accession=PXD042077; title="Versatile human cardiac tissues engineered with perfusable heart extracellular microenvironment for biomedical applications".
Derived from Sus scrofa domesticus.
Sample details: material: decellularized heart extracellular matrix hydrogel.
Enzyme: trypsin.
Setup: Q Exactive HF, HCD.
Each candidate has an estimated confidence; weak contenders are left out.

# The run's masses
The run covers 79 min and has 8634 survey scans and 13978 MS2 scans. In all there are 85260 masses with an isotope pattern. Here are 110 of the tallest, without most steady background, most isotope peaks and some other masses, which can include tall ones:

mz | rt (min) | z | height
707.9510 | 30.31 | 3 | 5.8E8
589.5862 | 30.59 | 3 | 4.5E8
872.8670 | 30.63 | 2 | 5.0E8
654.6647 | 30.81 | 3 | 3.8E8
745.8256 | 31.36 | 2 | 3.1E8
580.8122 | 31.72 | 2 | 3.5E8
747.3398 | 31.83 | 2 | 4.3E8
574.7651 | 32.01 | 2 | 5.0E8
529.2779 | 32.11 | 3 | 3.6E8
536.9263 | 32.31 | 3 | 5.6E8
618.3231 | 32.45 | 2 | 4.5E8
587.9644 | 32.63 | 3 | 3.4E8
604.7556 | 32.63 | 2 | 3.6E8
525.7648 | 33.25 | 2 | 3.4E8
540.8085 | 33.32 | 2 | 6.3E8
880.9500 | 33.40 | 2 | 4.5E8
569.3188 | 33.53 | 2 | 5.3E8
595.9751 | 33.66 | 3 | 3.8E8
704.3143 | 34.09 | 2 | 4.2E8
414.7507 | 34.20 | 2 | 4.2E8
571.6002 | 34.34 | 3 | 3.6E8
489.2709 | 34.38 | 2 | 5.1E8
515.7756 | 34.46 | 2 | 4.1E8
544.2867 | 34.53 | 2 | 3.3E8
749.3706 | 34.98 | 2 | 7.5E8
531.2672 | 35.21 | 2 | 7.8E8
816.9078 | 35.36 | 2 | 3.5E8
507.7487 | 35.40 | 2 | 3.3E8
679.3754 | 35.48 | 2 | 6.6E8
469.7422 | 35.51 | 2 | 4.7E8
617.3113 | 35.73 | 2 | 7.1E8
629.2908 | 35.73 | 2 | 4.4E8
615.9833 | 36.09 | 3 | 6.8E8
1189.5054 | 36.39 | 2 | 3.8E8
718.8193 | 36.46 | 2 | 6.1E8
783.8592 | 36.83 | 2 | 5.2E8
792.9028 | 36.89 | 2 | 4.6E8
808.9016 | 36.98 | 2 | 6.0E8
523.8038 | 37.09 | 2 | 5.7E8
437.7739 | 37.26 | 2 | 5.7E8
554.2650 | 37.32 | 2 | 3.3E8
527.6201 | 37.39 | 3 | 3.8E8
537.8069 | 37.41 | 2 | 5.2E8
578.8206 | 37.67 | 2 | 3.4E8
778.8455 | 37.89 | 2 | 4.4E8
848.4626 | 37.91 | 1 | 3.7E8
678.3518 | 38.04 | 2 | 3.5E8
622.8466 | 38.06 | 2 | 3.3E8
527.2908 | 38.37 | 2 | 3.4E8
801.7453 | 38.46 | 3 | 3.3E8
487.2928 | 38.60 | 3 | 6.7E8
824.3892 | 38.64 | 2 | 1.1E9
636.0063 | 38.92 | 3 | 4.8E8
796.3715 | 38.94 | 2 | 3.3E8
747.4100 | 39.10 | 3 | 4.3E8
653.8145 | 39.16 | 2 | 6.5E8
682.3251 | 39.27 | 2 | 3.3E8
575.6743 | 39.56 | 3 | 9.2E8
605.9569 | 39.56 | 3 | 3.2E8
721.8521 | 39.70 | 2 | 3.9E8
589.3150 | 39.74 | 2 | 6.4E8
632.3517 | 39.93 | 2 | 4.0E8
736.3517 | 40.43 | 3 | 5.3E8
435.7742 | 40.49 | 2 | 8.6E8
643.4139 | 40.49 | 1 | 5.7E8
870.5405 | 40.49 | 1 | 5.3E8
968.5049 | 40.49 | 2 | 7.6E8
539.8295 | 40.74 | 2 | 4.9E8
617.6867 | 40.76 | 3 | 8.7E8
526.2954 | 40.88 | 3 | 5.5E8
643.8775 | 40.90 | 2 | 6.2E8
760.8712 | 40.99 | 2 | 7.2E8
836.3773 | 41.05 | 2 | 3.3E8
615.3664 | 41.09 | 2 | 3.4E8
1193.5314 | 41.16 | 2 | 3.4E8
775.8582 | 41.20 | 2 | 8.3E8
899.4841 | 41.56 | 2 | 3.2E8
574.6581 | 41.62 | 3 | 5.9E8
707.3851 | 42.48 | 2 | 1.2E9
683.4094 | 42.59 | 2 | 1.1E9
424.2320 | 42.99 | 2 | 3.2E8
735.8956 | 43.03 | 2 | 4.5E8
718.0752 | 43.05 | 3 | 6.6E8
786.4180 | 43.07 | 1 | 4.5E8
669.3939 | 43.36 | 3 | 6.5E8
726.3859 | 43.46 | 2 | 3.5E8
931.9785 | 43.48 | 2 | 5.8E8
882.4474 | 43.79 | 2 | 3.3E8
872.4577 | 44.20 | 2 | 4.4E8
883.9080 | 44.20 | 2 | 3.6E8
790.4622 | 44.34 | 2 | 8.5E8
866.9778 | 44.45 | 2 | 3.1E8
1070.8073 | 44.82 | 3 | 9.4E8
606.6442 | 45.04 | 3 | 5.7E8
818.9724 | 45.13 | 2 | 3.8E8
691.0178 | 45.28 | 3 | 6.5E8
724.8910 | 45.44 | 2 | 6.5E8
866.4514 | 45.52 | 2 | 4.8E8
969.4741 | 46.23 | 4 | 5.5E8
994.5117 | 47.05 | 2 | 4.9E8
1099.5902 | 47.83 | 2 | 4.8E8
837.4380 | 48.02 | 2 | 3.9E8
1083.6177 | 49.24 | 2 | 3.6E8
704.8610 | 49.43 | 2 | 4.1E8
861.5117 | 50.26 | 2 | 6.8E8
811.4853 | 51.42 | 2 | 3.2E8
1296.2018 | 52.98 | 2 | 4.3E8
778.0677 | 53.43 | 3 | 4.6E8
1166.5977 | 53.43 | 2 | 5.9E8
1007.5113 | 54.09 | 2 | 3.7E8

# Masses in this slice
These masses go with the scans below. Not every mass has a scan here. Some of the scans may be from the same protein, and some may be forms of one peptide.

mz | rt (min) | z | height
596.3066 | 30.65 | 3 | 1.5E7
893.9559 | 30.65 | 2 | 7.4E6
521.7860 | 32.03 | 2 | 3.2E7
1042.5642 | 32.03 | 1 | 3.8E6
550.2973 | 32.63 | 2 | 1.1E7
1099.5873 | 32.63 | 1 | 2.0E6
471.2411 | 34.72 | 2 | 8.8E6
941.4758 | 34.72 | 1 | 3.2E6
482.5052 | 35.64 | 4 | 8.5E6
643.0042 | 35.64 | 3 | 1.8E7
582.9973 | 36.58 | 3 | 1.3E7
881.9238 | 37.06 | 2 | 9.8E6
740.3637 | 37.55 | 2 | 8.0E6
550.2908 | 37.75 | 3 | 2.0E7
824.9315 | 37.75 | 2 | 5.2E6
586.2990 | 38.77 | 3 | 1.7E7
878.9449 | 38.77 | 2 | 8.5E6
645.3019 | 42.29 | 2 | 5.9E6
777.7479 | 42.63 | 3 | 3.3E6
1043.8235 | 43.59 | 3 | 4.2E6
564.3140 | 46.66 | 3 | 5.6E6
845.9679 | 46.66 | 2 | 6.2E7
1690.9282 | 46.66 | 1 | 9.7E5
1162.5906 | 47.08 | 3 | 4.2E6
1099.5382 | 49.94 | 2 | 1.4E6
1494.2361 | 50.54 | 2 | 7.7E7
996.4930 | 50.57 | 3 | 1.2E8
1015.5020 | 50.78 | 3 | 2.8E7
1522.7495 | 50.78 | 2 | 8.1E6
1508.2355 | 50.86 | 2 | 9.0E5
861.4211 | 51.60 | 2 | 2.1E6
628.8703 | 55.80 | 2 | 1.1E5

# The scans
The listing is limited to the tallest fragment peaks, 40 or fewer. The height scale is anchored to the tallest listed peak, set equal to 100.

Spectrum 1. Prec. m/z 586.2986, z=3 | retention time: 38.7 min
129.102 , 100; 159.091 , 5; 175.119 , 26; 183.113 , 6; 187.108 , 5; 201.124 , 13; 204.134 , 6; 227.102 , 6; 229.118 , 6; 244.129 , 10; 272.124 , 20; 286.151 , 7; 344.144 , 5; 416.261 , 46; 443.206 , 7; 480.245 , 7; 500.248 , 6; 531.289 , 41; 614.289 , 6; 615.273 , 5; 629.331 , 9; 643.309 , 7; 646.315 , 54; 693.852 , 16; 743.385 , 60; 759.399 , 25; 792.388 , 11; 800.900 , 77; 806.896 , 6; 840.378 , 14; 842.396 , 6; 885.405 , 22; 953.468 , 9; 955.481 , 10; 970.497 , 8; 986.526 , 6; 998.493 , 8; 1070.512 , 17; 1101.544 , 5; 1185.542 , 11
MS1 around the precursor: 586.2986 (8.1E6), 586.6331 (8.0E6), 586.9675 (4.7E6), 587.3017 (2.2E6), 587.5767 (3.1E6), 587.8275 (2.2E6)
Annotation: 175.12: y_1; 416.26: y_3; 531.29: y_4; 646.32: y_5; 759.40: y_6; 986.53: y_8; 1101.54: y_9; 629.33: y_10 2+; 693.85: y_11 2+; 743.39: y_12 2+; 800.90: y_13 2+; 272.12: b_2; 885.41: b_7; 443.21: b_7 2+; 998.49: b_8; 286.15: y_2-NH3; 792.39: y_13-NH3 2+; 129.10: a_1; 244.13: a_2; 970.50: a_8; 201.12: internal VE-CO; 229.12: internal VE; 344.14: internal DVE; 500.25: internal DVER
Sequence: (+57.02)-VDVERDNLLDDLQR (85%)

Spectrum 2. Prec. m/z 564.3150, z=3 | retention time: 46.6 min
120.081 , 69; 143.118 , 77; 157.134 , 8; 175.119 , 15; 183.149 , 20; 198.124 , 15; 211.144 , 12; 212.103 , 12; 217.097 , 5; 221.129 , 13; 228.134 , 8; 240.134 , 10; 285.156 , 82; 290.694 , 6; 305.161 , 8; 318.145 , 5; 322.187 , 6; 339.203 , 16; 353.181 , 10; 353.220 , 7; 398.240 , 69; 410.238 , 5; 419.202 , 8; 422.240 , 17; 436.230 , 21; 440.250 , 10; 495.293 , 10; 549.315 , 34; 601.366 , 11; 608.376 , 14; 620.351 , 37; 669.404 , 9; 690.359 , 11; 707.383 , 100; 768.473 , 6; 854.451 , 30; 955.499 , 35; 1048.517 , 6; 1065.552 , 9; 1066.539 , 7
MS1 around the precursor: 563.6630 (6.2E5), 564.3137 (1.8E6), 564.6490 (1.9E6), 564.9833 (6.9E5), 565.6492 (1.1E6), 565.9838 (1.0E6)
Annotation: 175.12: y_1; 322.19: y_2; 436.23: y_3; 549.32: y_4; 620.35: y_5; 707.38: y_6; 854.45: y_7; 955.50: y_8; 285.16: b_2; 398.24: b_3; 495.29: b_4; 608.38: b_5; 305.16: y_2-NH3; 419.20: y_3-NH3; 690.36: y_6-NH3; 1065.55: y_9-H2O; 1066.54: y_9-NH3; 143.12: a_1; 183.15: internal LP-CO; 211.14: internal LP; 228.13: internal NL; 339.20: internal PIQ; 440.25: internal PIQT; 120.08: imm F
Sequence: (+57.02)-INLPIQTFSALNFR (75%)

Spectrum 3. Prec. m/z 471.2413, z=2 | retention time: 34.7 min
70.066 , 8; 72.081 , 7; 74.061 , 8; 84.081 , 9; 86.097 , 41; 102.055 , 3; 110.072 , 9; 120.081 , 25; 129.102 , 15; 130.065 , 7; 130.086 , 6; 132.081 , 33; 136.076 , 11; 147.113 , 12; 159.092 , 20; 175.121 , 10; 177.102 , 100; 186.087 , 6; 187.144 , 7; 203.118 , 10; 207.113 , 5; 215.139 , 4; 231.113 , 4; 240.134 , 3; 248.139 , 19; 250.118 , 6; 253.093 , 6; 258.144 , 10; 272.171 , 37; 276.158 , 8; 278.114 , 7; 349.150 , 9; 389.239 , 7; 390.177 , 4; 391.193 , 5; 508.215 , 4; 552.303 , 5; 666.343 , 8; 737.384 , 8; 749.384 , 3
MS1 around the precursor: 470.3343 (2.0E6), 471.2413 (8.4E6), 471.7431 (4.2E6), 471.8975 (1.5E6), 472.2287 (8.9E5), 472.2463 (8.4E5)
Annotation: 147.11: y_1; 276.16: y_2; 389.24: y_3; 552.30: y_4; 666.34: y_5; 737.38: y_6; 390.18: b_3; 129.10: y_1-H2O; 130.09: y_1-NH3; 258.14: y_2-H2O; 177.10: a_1; 248.14: a_2; 186.09: internal AN; 250.12: internal NY-CO; 278.11: internal NY; 349.15: internal ANY; 84.08: imm K-NH3; 86.10: imm L/I; 102.06: imm E; 120.08: imm F; 136.08: imm Y
Sequence: (+57.02)-FANYIEK (90%)

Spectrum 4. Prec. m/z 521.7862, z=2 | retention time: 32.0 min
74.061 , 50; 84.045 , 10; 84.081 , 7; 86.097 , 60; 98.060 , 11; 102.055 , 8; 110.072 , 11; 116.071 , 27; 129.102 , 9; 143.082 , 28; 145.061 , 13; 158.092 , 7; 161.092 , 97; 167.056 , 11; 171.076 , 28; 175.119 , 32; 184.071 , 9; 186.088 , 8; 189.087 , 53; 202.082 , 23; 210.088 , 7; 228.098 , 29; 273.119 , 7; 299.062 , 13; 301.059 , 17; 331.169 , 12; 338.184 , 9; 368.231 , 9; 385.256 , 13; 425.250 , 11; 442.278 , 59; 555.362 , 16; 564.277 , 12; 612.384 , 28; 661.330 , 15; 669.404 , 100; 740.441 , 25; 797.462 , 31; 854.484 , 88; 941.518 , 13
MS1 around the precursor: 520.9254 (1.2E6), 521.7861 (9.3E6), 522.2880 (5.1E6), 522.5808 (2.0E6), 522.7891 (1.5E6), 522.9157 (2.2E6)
Annotation: 175.12: y_1; 385.26: y_3; 442.28: y_4; 555.36: y_5; 612.38: y_6; 669.40: y_7; 740.44: y_8; 797.46: y_9; 854.48: y_10; 941.52: y_11; 189.09: b_2; 158.09: y_1-NH3; 368.23: y_3-NH3; 425.25: y_4-NH3; 171.08: b_2-H2O; 228.10: b_3-H2O; 74.06: a_1; 161.09: a_2; 145.06: internal SG; 184.07: internal SGG-H2O; 186.09: internal GGA; 202.08: internal SGG; 273.12: internal SGGA; 86.10: imm L/I
Sequence: TSGGAGGLGPLR (99%)

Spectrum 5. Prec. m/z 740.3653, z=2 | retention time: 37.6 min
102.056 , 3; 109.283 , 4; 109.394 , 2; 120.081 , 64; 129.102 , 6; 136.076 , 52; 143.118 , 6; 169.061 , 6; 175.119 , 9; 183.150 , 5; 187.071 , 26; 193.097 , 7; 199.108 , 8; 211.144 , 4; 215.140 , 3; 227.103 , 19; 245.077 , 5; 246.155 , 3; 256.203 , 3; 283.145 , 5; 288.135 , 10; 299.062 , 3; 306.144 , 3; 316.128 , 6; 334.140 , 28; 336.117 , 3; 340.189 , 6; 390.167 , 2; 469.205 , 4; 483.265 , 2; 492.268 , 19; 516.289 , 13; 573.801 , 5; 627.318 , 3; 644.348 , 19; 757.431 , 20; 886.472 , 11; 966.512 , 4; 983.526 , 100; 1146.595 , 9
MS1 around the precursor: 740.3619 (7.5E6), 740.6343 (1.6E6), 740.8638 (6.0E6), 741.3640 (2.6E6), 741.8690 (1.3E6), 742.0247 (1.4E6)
Annotation: 175.12: y_1; 246.16: y_2; 516.29: y_5; 644.35: y_6; 757.43: y_7; 886.47: y_8; 983.53: y_9; 492.27: y_9 2+; 1146.60: y_10; 573.80: y_10 2+; 187.07: b_2; 334.14: b_3; 627.32: y_6-NH3; 483.27: y_9-H2O 2+; 169.06: b_2-H2O; 316.13: b_3-H2O; 102.06: a_1; 306.14: a_3; 199.11: internal PE-CO; 227.10: internal PE; 340.19: internal PEI; 390.17: internal YPE; 120.08: imm F; 136.08: imm Y
Sequence: EGFYPEIQGNVAR (99%)

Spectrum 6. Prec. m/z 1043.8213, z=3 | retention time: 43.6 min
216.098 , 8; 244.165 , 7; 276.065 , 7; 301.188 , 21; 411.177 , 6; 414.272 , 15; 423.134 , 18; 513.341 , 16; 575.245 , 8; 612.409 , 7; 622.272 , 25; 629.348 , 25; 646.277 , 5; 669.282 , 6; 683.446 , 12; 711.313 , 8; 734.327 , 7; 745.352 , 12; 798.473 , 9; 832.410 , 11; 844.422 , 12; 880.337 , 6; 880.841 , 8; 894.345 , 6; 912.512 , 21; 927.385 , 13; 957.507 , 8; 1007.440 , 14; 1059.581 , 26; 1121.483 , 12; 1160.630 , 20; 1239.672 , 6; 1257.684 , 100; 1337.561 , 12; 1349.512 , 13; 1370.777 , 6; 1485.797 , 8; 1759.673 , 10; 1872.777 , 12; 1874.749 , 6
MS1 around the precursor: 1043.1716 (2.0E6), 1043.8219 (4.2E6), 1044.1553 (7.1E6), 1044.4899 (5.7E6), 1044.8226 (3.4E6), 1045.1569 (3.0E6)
Annotation: 244.17: y_2; 301.19: y_3; 414.27: y_4; 513.34: y_5; 612.41: y_6; 683.45: y_7; 798.47: y_8; 912.51: y_9; 1059.58: y_10; 1160.63: y_11; 1257.68: y_12; 629.35: y_12 2+; 1370.78: y_13; 1485.80: y_14; 411.18: b_3; 734.33: b_6; 1007.44: b_8; 1121.48: b_9; 1337.56: b_11; 669.28: b_11 2+; 1759.67: b_14; 880.34: b_14 2+; 1872.78: b_15; 1239.67: y_12-H2O; 216.10: internal NT; 276.07: internal DC(+57.02); 423.13: internal DC(+57.02)F; 575.25: internal PTFND; 711.31: internal PPEC(+57.02)IN; 880.84: b_14 2+ iso1
Sequence: WSHPPEC(+57.02)INTDC(+57.02)FDLPTFNDAVVIGPK (99%)

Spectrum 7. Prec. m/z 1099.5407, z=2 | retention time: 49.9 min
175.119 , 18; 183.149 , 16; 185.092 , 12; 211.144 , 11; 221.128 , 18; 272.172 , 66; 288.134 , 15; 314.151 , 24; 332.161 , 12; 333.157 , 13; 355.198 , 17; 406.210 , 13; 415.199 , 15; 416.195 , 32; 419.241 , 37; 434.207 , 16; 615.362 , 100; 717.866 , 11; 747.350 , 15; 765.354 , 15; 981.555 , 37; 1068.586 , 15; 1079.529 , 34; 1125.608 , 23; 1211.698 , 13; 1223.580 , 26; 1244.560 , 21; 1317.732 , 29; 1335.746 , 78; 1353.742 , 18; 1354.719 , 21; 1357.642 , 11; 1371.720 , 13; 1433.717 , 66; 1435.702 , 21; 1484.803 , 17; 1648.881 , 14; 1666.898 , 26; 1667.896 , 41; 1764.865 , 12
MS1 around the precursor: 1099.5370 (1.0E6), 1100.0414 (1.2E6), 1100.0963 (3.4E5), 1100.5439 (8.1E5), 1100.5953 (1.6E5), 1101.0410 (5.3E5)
Annotation: 175.12: y_1; 272.17: y_2; 419.24: y_3; 615.36: y_5; 1079.53: y_9; 1223.58: y_11; 1433.72: y_13; 1764.87: y_16; 434.21: b_5; 765.35: b_8; 981.56: y_9-H3PO4; 1068.59: y_10-H3PO4; 1125.61: y_11-H3PO4; 1335.75: y_13-H3PO4; 1666.90: y_16-H3PO4; 288.13: b_3-H2O; 416.20: b_5-H2O; 747.35: b_8-H2O; 221.13: a_2; 406.21: a_5; 183.15: internal PL-CO; 185.09: internal PS; 211.14: internal PL; 314.15: internal PSF-H2O; 332.16: internal PSF; 333.16: internal FGGA; 355.20: internal PLGS; 1667.90: y_16-H3PO4 iso1
Sequence: TFGGAPSFPLGSPLSS(+79.97)PVFPR (75%); alternatively TFGGAPSFPLGSPLS(+79.97)SPVFPR (10%)

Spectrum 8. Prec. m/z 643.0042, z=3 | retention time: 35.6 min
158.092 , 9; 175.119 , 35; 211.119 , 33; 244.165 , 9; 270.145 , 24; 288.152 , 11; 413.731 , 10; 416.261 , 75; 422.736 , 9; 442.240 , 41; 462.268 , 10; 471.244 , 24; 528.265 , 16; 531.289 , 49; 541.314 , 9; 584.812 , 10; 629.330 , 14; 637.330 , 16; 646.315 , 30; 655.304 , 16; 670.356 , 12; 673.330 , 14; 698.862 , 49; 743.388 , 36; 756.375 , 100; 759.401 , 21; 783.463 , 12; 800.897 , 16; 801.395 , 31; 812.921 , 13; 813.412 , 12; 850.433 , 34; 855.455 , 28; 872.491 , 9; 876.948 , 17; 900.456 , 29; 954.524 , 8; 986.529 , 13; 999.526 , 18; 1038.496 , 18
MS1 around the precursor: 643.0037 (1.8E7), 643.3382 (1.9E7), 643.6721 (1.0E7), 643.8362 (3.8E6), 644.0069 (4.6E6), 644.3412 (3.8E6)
Relative to scan 1, this peptide measures about 170.12 Da heavier. The peaks in common include scan 1's y_3, y_4, y_5, y_6, y_8, y_10 2+, y_12 2+ and y_13 2+. Moved by the same mass, divided by the ion's charge: scan 1's b_2 to 442.24 (b_4 here), b_7 2+ to 528.27 (b_9 2+ here).
Annotation: 175.12: y_1; 416.26: y_3; 531.29: y_4; 646.32: y_5; 759.40: y_6; 872.49: y_7; 986.53: y_8; 629.33: y_10 2+; 743.39: y_12 2+; 800.90: y_13 2+; 850.43: y_14 2+; 442.24: b_4; 541.31: b_5; 670.36: b_6; 413.73: b_7 2+; 471.24: b_8 2+; 528.27: b_9 2+; 584.81: b_10 2+; 698.86: b_12 2+; 756.38: b_13 2+; 812.92: b_14 2+; 876.95: b_15 2+; 158.09: y_1-NH3; 855.46: y_7-NH3; 211.12: b_2-NH3; 1038.50: b_9-NH3; 637.33: parent-NH3 3+; 801.40: y_13 2+ iso1
Sequence: ARVDVERDNLLDDLQR (99%)

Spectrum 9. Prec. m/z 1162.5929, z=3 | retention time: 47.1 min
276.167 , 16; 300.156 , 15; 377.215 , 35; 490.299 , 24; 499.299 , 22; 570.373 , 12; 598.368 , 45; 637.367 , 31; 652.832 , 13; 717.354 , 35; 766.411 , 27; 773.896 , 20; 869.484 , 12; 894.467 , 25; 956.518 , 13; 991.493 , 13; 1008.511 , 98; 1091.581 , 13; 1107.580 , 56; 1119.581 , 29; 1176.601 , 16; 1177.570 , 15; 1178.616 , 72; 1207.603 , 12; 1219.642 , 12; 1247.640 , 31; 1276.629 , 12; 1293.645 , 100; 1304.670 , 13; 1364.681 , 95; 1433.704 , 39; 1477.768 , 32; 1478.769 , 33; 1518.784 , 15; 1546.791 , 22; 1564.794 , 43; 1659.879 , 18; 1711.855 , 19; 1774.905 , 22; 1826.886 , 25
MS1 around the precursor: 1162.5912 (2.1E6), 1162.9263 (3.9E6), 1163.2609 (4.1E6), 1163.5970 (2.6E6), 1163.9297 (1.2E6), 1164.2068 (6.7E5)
Annotation: 276.17: y_2; 377.22: y_3; 490.30: y_4; 637.37: y_5; 766.41: y_6; 894.47: y_7; 1008.51: y_8; 1107.58: y_9; 1178.62: y_10; 1293.65: y_11; 1364.68: y_12; 1477.77: y_13; 1564.79: y_14; 1711.86: y_15; 1826.89: y_16; 499.30: b_5; 598.37: b_6; 869.48: b_9; 956.52: b_10; 1119.58: b_11; 1176.60: b_12; 1247.64: b_13; 1304.67: b_14; 652.83: b_14 2+; 1433.70: b_15; 717.35: b_15 2+; 1546.79: b_16; 773.90: b_16 2+; 1659.88: b_17; 1774.91: b_18; 991.49: y_8-NH3; 1276.63: y_11-NH3; 570.37: a_6; 1091.58: a_11; 1219.64: a_13; 1518.78: a_16; 300.16: internal GEL; 1478.77: y_13 iso1
Sequence: LGATRVPSSSYGAGELLDFSLADAVNQEFLTTR (99%)

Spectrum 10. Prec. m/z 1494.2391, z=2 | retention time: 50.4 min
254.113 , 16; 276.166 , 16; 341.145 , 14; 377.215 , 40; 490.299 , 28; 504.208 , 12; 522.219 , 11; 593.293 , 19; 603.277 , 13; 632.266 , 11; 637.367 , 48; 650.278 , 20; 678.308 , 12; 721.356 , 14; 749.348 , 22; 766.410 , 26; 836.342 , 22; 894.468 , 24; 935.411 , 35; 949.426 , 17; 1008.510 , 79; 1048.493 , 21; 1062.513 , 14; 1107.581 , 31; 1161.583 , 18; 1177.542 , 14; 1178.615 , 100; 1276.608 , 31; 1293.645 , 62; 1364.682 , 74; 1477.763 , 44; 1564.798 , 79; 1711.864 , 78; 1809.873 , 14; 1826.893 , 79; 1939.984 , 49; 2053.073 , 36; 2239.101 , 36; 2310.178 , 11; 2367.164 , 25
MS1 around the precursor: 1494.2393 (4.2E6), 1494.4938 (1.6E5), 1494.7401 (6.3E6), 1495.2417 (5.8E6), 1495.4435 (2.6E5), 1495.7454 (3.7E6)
Compared with scan 9, this peptide measures about 498.29 Da lighter. Shared peaks include scan 9's y_9, y_10, y_11, y_12, y_13, y_14, y_15 and y_16. Moved by the same mass: scan 9's b_12 to 678.31 (b_7 here), b_13 to 749.35 (b_8 here), b_15 to 935.41 (b_10 here), b_16 to 1048.49 (b_11 here), b_17 to 1161.58 (b_12 here).
Annotation: 276.17: y_2; 377.22: y_3; 490.30: y_4; 637.37: y_5; 766.41: y_6; 894.47: y_7; 1008.51: y_8; 1107.58: y_9; 1178.62: y_10; 1293.65: y_11; 1364.68: y_12; 1477.76: y_13; 1564.80: y_14; 1711.86: y_15; 1826.89: y_16; 1939.98: y_17; 2053.07: y_18; 2310.18: y_21; 2367.16: y_22; 678.31: b_7; 749.35: b_8; 935.41: b_10; 1048.49: b_11; 1161.58: b_12; 1276.61: b_13; 603.28: b_6-H2O; 721.36: a_8; 522.22: internal PSSSY
Sequence: VPSSSYGAGELLDFSLADAVNQEFLTTR (99%)

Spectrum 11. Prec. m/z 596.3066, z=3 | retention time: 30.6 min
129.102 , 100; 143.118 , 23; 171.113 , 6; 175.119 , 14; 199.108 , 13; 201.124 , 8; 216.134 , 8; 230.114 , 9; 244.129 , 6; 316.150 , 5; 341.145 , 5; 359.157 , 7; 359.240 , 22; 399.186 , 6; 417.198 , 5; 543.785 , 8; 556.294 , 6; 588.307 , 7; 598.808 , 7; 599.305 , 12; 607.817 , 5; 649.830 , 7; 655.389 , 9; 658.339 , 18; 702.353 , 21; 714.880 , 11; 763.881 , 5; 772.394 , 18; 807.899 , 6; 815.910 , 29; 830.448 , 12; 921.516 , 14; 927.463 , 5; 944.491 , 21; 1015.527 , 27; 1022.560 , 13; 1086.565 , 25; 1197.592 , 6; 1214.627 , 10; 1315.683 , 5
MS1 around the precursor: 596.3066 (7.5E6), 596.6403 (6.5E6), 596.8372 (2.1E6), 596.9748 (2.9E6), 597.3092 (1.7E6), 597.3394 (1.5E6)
Annotation: 175.12: y_1; 359.24: y_3; 588.31: y_5; 702.35: y_6; 830.45: y_7; 944.49: y_8; 1015.53: y_9; 1086.57: y_10; 543.79: y_10 2+; 1214.63: y_11; 607.82: y_11 2+; 658.34: y_12 2+; 714.88: y_13 2+; 815.91: y_15 2+; 244.13: b_2; 359.16: b_3; 927.46: y_8-NH3; 1197.59: y_11-NH3; 598.81: y_11-H2O 2+; 599.31: y_11-NH3 2+; 649.83: y_12-NH3 2+; 763.88: y_14-NH3 2+; 341.15: b_3-H2O; 129.10: a_1; 216.13: a_2; 230.11: internal TQ; 316.15: internal SDL; 417.20: internal SDLT
Sequence: (+57.02)-VSDLTQAANKNNDALR (85%)

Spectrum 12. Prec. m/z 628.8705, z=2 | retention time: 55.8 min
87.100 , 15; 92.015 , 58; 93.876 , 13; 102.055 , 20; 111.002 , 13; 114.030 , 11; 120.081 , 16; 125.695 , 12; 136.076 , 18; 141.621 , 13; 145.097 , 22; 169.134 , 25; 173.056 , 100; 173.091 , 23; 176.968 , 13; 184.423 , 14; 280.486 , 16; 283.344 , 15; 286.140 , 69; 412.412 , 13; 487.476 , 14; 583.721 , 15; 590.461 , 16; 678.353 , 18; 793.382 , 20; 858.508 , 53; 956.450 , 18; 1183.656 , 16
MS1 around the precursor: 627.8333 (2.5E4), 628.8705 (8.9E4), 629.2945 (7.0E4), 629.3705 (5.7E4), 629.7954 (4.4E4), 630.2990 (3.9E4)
Annotation: 858.51: y_8; 286.14: b_3
Sequence: TPSLAKAIAAWK (60%)

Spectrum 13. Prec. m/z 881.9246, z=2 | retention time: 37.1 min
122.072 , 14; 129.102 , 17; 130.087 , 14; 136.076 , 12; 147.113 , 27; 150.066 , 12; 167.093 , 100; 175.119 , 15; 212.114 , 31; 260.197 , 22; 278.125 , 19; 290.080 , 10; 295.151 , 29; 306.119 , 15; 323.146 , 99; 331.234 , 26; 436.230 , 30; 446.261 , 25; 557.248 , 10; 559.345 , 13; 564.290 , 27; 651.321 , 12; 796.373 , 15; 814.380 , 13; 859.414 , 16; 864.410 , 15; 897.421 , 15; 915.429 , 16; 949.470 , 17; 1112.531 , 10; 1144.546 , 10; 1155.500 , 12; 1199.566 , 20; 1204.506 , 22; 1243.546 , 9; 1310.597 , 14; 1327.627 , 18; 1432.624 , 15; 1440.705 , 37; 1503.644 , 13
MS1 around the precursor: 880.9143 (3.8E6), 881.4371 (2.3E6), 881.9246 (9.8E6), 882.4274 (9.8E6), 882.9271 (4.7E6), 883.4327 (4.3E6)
Annotation: 147.11: y_1; 260.20: y_2; 331.23: y_3; 446.26: y_4; 559.35: y_5; 949.47: y_8; 1112.53: y_9; 1199.57: y_10; 1327.63: y_11; 1440.71: y_12; 323.15: b_2; 436.23: b_3; 564.29: b_4; 651.32: b_5; 814.38: b_6; 915.43: b_7; 1204.51: b_9; 1432.62: b_11; 1503.64: b_12; 129.10: y_1-H2O; 130.09: y_1-NH3; 1310.60: y_11-NH3; 306.12: b_2-NH3; 796.37: b_6-H2O; 897.42: b_7-H2O; 167.09: a_1; 295.15: a_2; 290.08: internal C(+57.02)E; 136.08: imm Y
Sequence: (+57.02)-HQIQSYTC(+57.02)EIDALK (40%); alternatively H(+57.02)QIQSYTC(+57.02)EIDALK (30%)

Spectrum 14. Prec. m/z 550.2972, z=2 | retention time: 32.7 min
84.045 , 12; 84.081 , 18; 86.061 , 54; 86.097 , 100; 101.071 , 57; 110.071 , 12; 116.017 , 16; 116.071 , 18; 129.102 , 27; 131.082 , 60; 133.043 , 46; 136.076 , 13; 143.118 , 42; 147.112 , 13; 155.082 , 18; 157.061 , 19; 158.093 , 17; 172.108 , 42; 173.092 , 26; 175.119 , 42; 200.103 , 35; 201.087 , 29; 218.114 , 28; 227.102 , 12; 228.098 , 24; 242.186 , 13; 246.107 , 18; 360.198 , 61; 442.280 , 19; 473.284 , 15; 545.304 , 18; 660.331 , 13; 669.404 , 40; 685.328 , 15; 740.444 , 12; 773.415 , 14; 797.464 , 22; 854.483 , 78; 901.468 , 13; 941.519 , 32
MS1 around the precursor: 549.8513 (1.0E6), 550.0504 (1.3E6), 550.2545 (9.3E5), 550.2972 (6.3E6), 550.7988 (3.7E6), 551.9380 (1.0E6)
Relative to scan 4, this peptide measures about 57.02 Da heavier. Recurring here: that scan's y_1, y_4, y_7, y_8, y_9, y_10 and y_11. Moved by the same mass: that scan's b_2 to 246.11.
Annotation: 175.12: y_1; 442.28: y_4; 669.40: y_7; 740.44: y_8; 797.46: y_9; 854.48: y_10; 941.52: y_11; 246.11: b_2; 158.09: y_1-NH3; 228.10: b_2-H2O; 131.08: a_1; 218.11: a_2; 155.08: internal GP; 86.10: imm L/I
Sequence: (+57.02)-TSGGAGGLGPLR (85%)

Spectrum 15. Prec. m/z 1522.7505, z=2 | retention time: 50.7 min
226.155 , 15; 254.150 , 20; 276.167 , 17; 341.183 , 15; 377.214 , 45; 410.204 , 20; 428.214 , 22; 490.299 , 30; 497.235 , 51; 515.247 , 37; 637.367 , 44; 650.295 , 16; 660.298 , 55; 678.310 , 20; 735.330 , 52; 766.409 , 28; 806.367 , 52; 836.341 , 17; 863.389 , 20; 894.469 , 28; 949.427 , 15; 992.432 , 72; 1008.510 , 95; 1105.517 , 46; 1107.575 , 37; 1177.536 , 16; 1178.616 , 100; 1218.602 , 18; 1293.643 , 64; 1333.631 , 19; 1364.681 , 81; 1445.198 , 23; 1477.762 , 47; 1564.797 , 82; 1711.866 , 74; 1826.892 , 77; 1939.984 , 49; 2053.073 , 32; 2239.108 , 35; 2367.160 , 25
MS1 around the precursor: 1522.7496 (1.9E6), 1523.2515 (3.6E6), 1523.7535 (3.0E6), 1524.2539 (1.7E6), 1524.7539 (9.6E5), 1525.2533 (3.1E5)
Against scan 10, the neutral mass is about 57.02 Da heavier. Shared peaks include that scan's y_11, y_12, y_13, y_14, y_15, y_16, y_17 and y_18. Shifted by that mass: scan 10's b_7 to 735.33, b_8 to 806.37, b_10 to 992.43, b_11 to 1105.52, b_12 to 1218.60.
Annotation: 276.17: y_2; 377.21: y_3; 490.30: y_4; 637.37: y_5; 766.41: y_6; 894.47: y_7; 1008.51: y_8; 1107.58: y_9; 1178.62: y_10; 1293.64: y_11; 1364.68: y_12; 1477.76: y_13; 1564.80: y_14; 1711.87: y_15; 1826.89: y_16; 1939.98: y_17; 2053.07: y_18; 2239.11: y_20; 254.15: b_2; 341.18: b_3; 428.21: b_4; 515.25: b_5; 678.31: b_6; 735.33: b_7; 806.37: b_8; 863.39: b_9; 992.43: b_10; 1105.52: b_11; 1218.60: b_12; 1333.63: b_13; 410.20: b_4-H2O; 497.24: b_5-H2O; 660.30: b_6-H2O; 226.16: a_2
Sequence: (+57.02)-VPSSSYGAGELLDFSLADAVNQEFLTTR (75%)

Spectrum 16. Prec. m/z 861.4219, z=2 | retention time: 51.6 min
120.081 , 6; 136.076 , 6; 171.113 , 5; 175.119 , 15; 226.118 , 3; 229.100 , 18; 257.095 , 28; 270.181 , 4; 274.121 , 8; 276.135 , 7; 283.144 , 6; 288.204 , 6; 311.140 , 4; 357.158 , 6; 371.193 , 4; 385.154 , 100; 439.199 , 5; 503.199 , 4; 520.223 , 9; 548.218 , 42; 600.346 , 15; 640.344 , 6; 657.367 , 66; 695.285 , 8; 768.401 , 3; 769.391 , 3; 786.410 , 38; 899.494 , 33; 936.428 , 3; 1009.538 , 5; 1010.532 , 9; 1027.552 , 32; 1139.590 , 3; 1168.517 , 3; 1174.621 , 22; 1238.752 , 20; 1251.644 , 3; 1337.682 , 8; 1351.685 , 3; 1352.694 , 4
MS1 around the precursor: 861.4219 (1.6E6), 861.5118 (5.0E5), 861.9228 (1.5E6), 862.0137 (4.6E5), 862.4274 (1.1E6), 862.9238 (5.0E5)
Annotation: 175.12: y_1; 288.20: y_2; 600.35: y_5; 657.37: y_6; 786.41: y_7; 899.49: y_8; 1027.55: y_9; 1174.62: y_10; 1337.68: y_11; 257.10: b_2; 385.15: b_3; 548.22: b_4; 695.29: b_5; 936.43: b_7; 640.34: y_6-NH3; 768.40: y_7-H2O; 769.39: y_7-NH3; 1009.54: y_9-H2O; 1010.53: y_9-NH3; 229.10: a_2; 357.16: a_3; 520.22: a_4; 276.14: internal FQ; 283.14: internal YF-CO; 311.14: internal YF; 371.19: internal QLE; 439.20: internal QYF; 120.08: imm F; 136.08: imm Y
Sequence: C(+39.99)LQYFQLEGPNTIR (75%)

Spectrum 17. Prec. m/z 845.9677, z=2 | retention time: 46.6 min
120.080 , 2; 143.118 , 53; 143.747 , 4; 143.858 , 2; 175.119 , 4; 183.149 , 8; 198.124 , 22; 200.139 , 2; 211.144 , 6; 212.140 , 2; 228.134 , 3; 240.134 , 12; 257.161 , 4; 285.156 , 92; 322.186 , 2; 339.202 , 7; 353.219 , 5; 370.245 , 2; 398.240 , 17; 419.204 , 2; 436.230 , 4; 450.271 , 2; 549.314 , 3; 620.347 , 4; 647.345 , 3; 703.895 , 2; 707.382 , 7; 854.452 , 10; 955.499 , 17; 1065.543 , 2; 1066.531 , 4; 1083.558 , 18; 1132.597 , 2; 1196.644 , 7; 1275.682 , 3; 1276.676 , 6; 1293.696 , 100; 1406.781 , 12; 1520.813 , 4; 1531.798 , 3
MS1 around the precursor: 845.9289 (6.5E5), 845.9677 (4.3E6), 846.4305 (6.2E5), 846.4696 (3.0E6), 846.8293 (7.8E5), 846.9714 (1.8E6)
Annotation: 175.12: y_1; 322.19: y_2; 436.23: y_3; 549.31: y_4; 620.35: y_5; 707.38: y_6; 854.45: y_7; 955.50: y_8; 1083.56: y_9; 1196.64: y_10; 1293.70: y_11; 647.35: y_11 2+; 1406.78: y_12; 703.90: y_12 2+; 1520.81: y_13; 285.16: b_2; 398.24: b_3; 419.20: y_3-NH3; 1065.54: y_9-H2O; 1066.53: y_9-NH3; 1275.68: y_11-H2O; 1276.68: y_11-NH3; 143.12: a_1; 257.16: a_2; 370.25: a_3; 183.15: internal LP-CO; 200.14: internal NL-CO; 211.14: internal LP; 228.13: internal NL; 339.20: internal PIQ; 120.08: imm F
Sequence: (+57.02)-INLPIQTFSALNFR (85%)

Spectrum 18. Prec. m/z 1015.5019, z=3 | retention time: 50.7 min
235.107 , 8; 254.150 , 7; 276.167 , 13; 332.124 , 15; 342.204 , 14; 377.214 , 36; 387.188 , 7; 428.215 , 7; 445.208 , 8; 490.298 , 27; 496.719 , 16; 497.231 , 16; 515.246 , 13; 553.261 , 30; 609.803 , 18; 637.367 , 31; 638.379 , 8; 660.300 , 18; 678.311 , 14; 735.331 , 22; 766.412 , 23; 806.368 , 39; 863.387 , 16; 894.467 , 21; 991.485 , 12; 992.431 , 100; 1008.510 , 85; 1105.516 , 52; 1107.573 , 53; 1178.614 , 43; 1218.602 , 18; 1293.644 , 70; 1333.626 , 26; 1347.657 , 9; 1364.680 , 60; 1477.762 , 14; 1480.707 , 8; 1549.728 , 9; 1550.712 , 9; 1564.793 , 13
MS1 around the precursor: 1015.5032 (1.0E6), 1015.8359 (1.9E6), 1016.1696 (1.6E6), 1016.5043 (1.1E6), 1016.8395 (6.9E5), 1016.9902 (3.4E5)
Against scan 10, the neutral mass is about 57.02 Da heavier. The peaks in common include scan 10's y_7, y_8, y_9, y_10, y_11, y_12, y_13 and y_14. Moved by the same mass: that scan's b_7 to 735.33, b_8 to 806.37, b_10 to 992.43, b_11 to 1105.52, b_12 to 1218.60.
Annotation: 276.17: y_2; 377.21: y_3; 490.30: y_4; 637.37: y_5; 766.41: y_6; 894.47: y_7; 1008.51: y_8; 1107.57: y_9; 1178.61: y_10; 1293.64: y_11; 1364.68: y_12; 1477.76: y_13; 1564.79: y_14; 254.15: b_2; 428.22: b_4; 515.25: b_5; 678.31: b_6; 735.33: b_7; 806.37: b_8; 863.39: b_9; 992.43: b_10; 1105.52: b_11; 1218.60: b_12; 1333.63: b_13; 1480.71: b_14; 991.49: y_8-NH3; 1347.66: y_12-NH3; 497.23: b_5-H2O; 660.30: b_6-H2O; 1549.73: b_15-H2O; 235.11: internal FS; 342.20: internal LLD; 387.19: internal SLAD
Sequence: (+57.02)-VPSSSYGAGELLDFSLADAVNQEFLTTR (70%)

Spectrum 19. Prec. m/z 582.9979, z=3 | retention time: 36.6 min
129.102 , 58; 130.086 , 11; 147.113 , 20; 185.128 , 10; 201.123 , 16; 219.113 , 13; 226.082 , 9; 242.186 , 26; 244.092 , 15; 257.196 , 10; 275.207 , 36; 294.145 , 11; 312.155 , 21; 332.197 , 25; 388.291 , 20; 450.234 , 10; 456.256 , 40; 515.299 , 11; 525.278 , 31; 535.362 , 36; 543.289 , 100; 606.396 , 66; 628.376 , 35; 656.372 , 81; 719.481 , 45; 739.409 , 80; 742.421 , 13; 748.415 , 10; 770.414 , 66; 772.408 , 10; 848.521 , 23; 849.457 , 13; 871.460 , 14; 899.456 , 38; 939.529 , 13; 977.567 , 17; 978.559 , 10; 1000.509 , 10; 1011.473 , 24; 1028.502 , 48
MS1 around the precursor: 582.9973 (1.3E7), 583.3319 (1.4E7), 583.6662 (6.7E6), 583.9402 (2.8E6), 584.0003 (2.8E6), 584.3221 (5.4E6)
Annotation: 147.11: y_1; 275.21: y_2; 388.29: y_3; 535.36: y_4; 606.40: y_5; 719.48: y_6; 848.52: y_7; 977.57: y_8; 456.26: b_3; 543.29: b_4; 656.37: b_5; 770.41: b_6; 899.46: b_7; 450.23: b_7 2+; 1028.50: b_8; 129.10: y_1-H2O; 130.09: y_1-NH3; 257.20: y_2-H2O; 525.28: b_4-H2O; 1011.47: b_8-NH3; 628.38: a_5; 742.42: a_6; 871.46: a_7; 1000.51: a_8; 185.13: internal IA; 201.12: internal SL; 219.11: internal AF; 226.08: internal NE-H2O; 242.19: internal LK; 244.09: internal NE; 332.20: internal IAF
Sequence: (+57.02)-RIESLNEEIAFLKK (75%)

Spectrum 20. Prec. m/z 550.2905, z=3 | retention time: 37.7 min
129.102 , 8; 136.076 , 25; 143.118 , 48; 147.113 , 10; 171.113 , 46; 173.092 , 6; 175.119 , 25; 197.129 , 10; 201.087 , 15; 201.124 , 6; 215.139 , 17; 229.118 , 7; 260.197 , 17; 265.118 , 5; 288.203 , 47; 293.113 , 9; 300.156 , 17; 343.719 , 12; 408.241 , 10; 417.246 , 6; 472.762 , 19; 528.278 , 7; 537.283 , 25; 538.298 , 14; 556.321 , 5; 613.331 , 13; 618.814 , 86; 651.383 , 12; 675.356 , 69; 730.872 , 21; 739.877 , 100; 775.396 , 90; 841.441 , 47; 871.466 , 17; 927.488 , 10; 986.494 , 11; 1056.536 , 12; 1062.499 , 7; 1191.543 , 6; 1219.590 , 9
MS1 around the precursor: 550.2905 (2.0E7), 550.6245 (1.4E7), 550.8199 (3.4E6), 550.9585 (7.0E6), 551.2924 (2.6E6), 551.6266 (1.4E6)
Annotation: 175.12: y_1; 288.20: y_2; 417.25: y_3; 343.72: y_5 2+; 408.24: y_6 2+; 472.76: y_7 2+; 537.28: y_8 2+; 618.81: y_9 2+; 675.36: y_10 2+; 739.88: y_11 2+; 775.40: y_12 2+; 171.11: b_2; 300.16: b_3; 556.32: y_4-NH3; 927.49: y_7-NH3; 1056.54: y_8-NH3; 528.28: y_8-H2O 2+; 1219.59: y_9-NH3; 730.87: y_11-H2O 2+; 143.12: a_2; 173.09: internal AE-CO; 201.09: internal AE; 265.12: internal YE-CO; 293.11: internal YE; 136.08: imm Y
Sequence: VAEIYEEELRELR (99%)

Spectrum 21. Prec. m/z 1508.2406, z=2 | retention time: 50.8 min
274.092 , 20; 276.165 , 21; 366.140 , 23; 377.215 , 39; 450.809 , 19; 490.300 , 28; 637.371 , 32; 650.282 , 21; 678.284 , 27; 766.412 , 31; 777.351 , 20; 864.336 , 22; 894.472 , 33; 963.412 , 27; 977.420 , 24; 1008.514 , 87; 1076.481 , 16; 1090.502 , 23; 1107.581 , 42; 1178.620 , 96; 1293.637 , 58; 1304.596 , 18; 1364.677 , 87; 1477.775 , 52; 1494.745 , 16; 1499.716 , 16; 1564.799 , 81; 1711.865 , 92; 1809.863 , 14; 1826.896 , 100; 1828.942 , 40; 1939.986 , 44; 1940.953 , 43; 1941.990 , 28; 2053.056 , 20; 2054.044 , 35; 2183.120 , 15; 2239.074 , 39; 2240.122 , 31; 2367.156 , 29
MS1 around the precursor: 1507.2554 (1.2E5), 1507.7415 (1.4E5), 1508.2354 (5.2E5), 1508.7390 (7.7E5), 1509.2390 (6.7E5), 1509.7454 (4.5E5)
Annotation: 276.17: y_2; 377.22: y_3; 490.30: y_4; 637.37: y_5; 766.41: y_6; 894.47: y_7; 1008.51: y_8; 1107.58: y_9; 1178.62: y_10; 1293.64: y_11; 1364.68: y_12; 1477.78: y_13; 1564.80: y_14; 1711.87: y_15; 1826.90: y_16; 1939.99: y_17; 2053.06: y_18; 2367.16: y_22; 777.35: b_8; 963.41: b_10; 1076.48: b_11; 1304.60: b_13; 1809.86: y_16-NH3; 1499.72: parent-NH3 2+; 2054.04: y_18 iso1
Sequence: VPSS(+27.99)SYGAGELLDFSLADAVNQEFLTTR (30%); alternatively VPSSS(+27.99)YGAGELLDFSLADAVNQEFLTTR (30%); alternatively VPS(+27.99)SSYGAGELLDFSLADAVNQEFLTTR (30%)

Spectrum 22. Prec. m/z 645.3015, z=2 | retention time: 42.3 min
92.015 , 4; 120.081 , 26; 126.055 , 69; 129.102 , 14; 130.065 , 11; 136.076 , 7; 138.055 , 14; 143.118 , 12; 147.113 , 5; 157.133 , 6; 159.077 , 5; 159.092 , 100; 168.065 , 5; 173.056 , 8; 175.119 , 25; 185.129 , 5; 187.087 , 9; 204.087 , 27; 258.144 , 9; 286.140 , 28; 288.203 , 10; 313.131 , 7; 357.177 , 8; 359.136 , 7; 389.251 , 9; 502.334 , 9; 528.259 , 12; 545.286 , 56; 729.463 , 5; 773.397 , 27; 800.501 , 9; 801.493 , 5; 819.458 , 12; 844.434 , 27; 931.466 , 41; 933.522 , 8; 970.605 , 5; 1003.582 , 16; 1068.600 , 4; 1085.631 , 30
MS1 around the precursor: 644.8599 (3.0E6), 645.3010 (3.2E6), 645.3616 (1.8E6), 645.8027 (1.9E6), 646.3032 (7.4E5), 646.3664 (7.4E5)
Annotation: 175.12: y_1; 288.20: y_2; 545.29: y_4; 773.40: y_6; 844.43: y_7; 931.47: y_8; 173.06: b_2; 359.14: b_3; 528.26: y_4-NH3; 159.08: internal SA; 159.09: imm W
Sequence: N(+0.98)GWSAEVPC(+57.02)LR (95%)

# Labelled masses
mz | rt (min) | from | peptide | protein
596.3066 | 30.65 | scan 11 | (+57.02)-VSDLTQAANKNNDALR | DES
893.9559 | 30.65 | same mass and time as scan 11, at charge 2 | (+57.02)-VSDLTQAANKNNDALR | DES
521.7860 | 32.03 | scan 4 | TSGGAGGLGPLR | DES
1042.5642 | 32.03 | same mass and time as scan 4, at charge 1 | TSGGAGGLGPLR | DES
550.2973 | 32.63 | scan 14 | (+57.02)-TSGGAGGLGPLR | DES
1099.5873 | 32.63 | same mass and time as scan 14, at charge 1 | (+57.02)-TSGGAGGLGPLR | DES
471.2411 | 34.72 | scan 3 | (+57.02)-FANYIEK | DES
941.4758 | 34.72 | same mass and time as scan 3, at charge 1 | (+57.02)-FANYIEK | DES
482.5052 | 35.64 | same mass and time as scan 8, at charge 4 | ARVDVERDNLLDDLQR | DES
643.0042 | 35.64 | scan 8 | ARVDVERDNLLDDLQR | DES
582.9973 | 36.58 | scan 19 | (+57.02)-RIESLNEEIAFLKK (uncertain) | DES, if the peptide is right
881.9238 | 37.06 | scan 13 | (+57.02)-HQIQSYTC(+57.02)EIDALK (only a guess) | DES, if the peptide is right
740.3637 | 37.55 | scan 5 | EGFYPEIQGNVAR | Complement factor H isoform a (A0A480TLF3)
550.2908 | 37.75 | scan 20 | VAEIYEEELRELR | DES
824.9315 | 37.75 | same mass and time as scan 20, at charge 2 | VAEIYEEELRELR | DES
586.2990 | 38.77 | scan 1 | (+57.02)-VDVERDNLLDDLQR | DES
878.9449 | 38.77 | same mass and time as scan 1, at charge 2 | (+57.02)-VDVERDNLLDDLQR | DES
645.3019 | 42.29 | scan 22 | N(+0.98)GWSAEVPC(+57.02)LR | Complement factor H isoform a (A0A480TLF3)
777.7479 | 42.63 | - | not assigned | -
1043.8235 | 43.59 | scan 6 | WSHPPEC(+57.02)INTDC(+57.02)FDLPTFNDAVVIGPK | Complement factor H isoform a (A0A480TLF3)
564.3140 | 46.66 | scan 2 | (+57.02)-INLPIQTFSALNFR (uncertain) | DES, if the peptide is right
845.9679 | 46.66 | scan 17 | (+57.02)-INLPIQTFSALNFR | DES
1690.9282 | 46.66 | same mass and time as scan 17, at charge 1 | (+57.02)-INLPIQTFSALNFR | DES
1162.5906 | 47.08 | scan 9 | LGATRVPSSSYGAGELLDFSLADAVNQEFLTTR | DES
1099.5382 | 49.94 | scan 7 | TFGGAPSFPLGSPLSS(+79.97)PVFPR (site uncertain) | DES
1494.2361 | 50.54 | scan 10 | VPSSSYGAGELLDFSLADAVNQEFLTTR | DES
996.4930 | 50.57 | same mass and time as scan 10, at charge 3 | VPSSSYGAGELLDFSLADAVNQEFLTTR | DES
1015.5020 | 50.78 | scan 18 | (+57.02)-VPSSSYGAGELLDFSLADAVNQEFLTTR (uncertain) | DES, if the peptide is right
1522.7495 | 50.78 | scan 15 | (+57.02)-VPSSSYGAGELLDFSLADAVNQEFLTTR (uncertain) | DES, if the peptide is right
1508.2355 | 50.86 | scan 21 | VPSS(+27.99)SYGAGELLDFSLADAVNQEFLTTR (site uncertain) | DES
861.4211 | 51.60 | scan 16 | C(+39.99)LQYFQLEGPNTIR (uncertain) | Complement factor H isoform a (A0A480TLF3), if the peptide is right
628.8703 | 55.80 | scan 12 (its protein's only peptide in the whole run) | TPSLAKAIAAWK (uncertain) | SPTA1, if the peptide is right (rests on one peptide)

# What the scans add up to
- Scans 1, 3, 4, 7, 8, 9, 10, 11, 14, 17, 20 and 21: 10 peptides of Desmin (DES, P02540). These scans cover residues 17-37, 59-70, 74-106, 120-126, 152-164, 175-190, 301-316 and 417-430 of its 471 residues. Scans 2, 13, 15, 18 and 19 may belong here too.
- Scans 5, 6 and 22: 3 peptides of Complement factor H isoform a (A0A480TLF3). These scans cover residues 303-315, 382-392 and 991-1017 of its 1241 residues. Scan 16 may belong here too.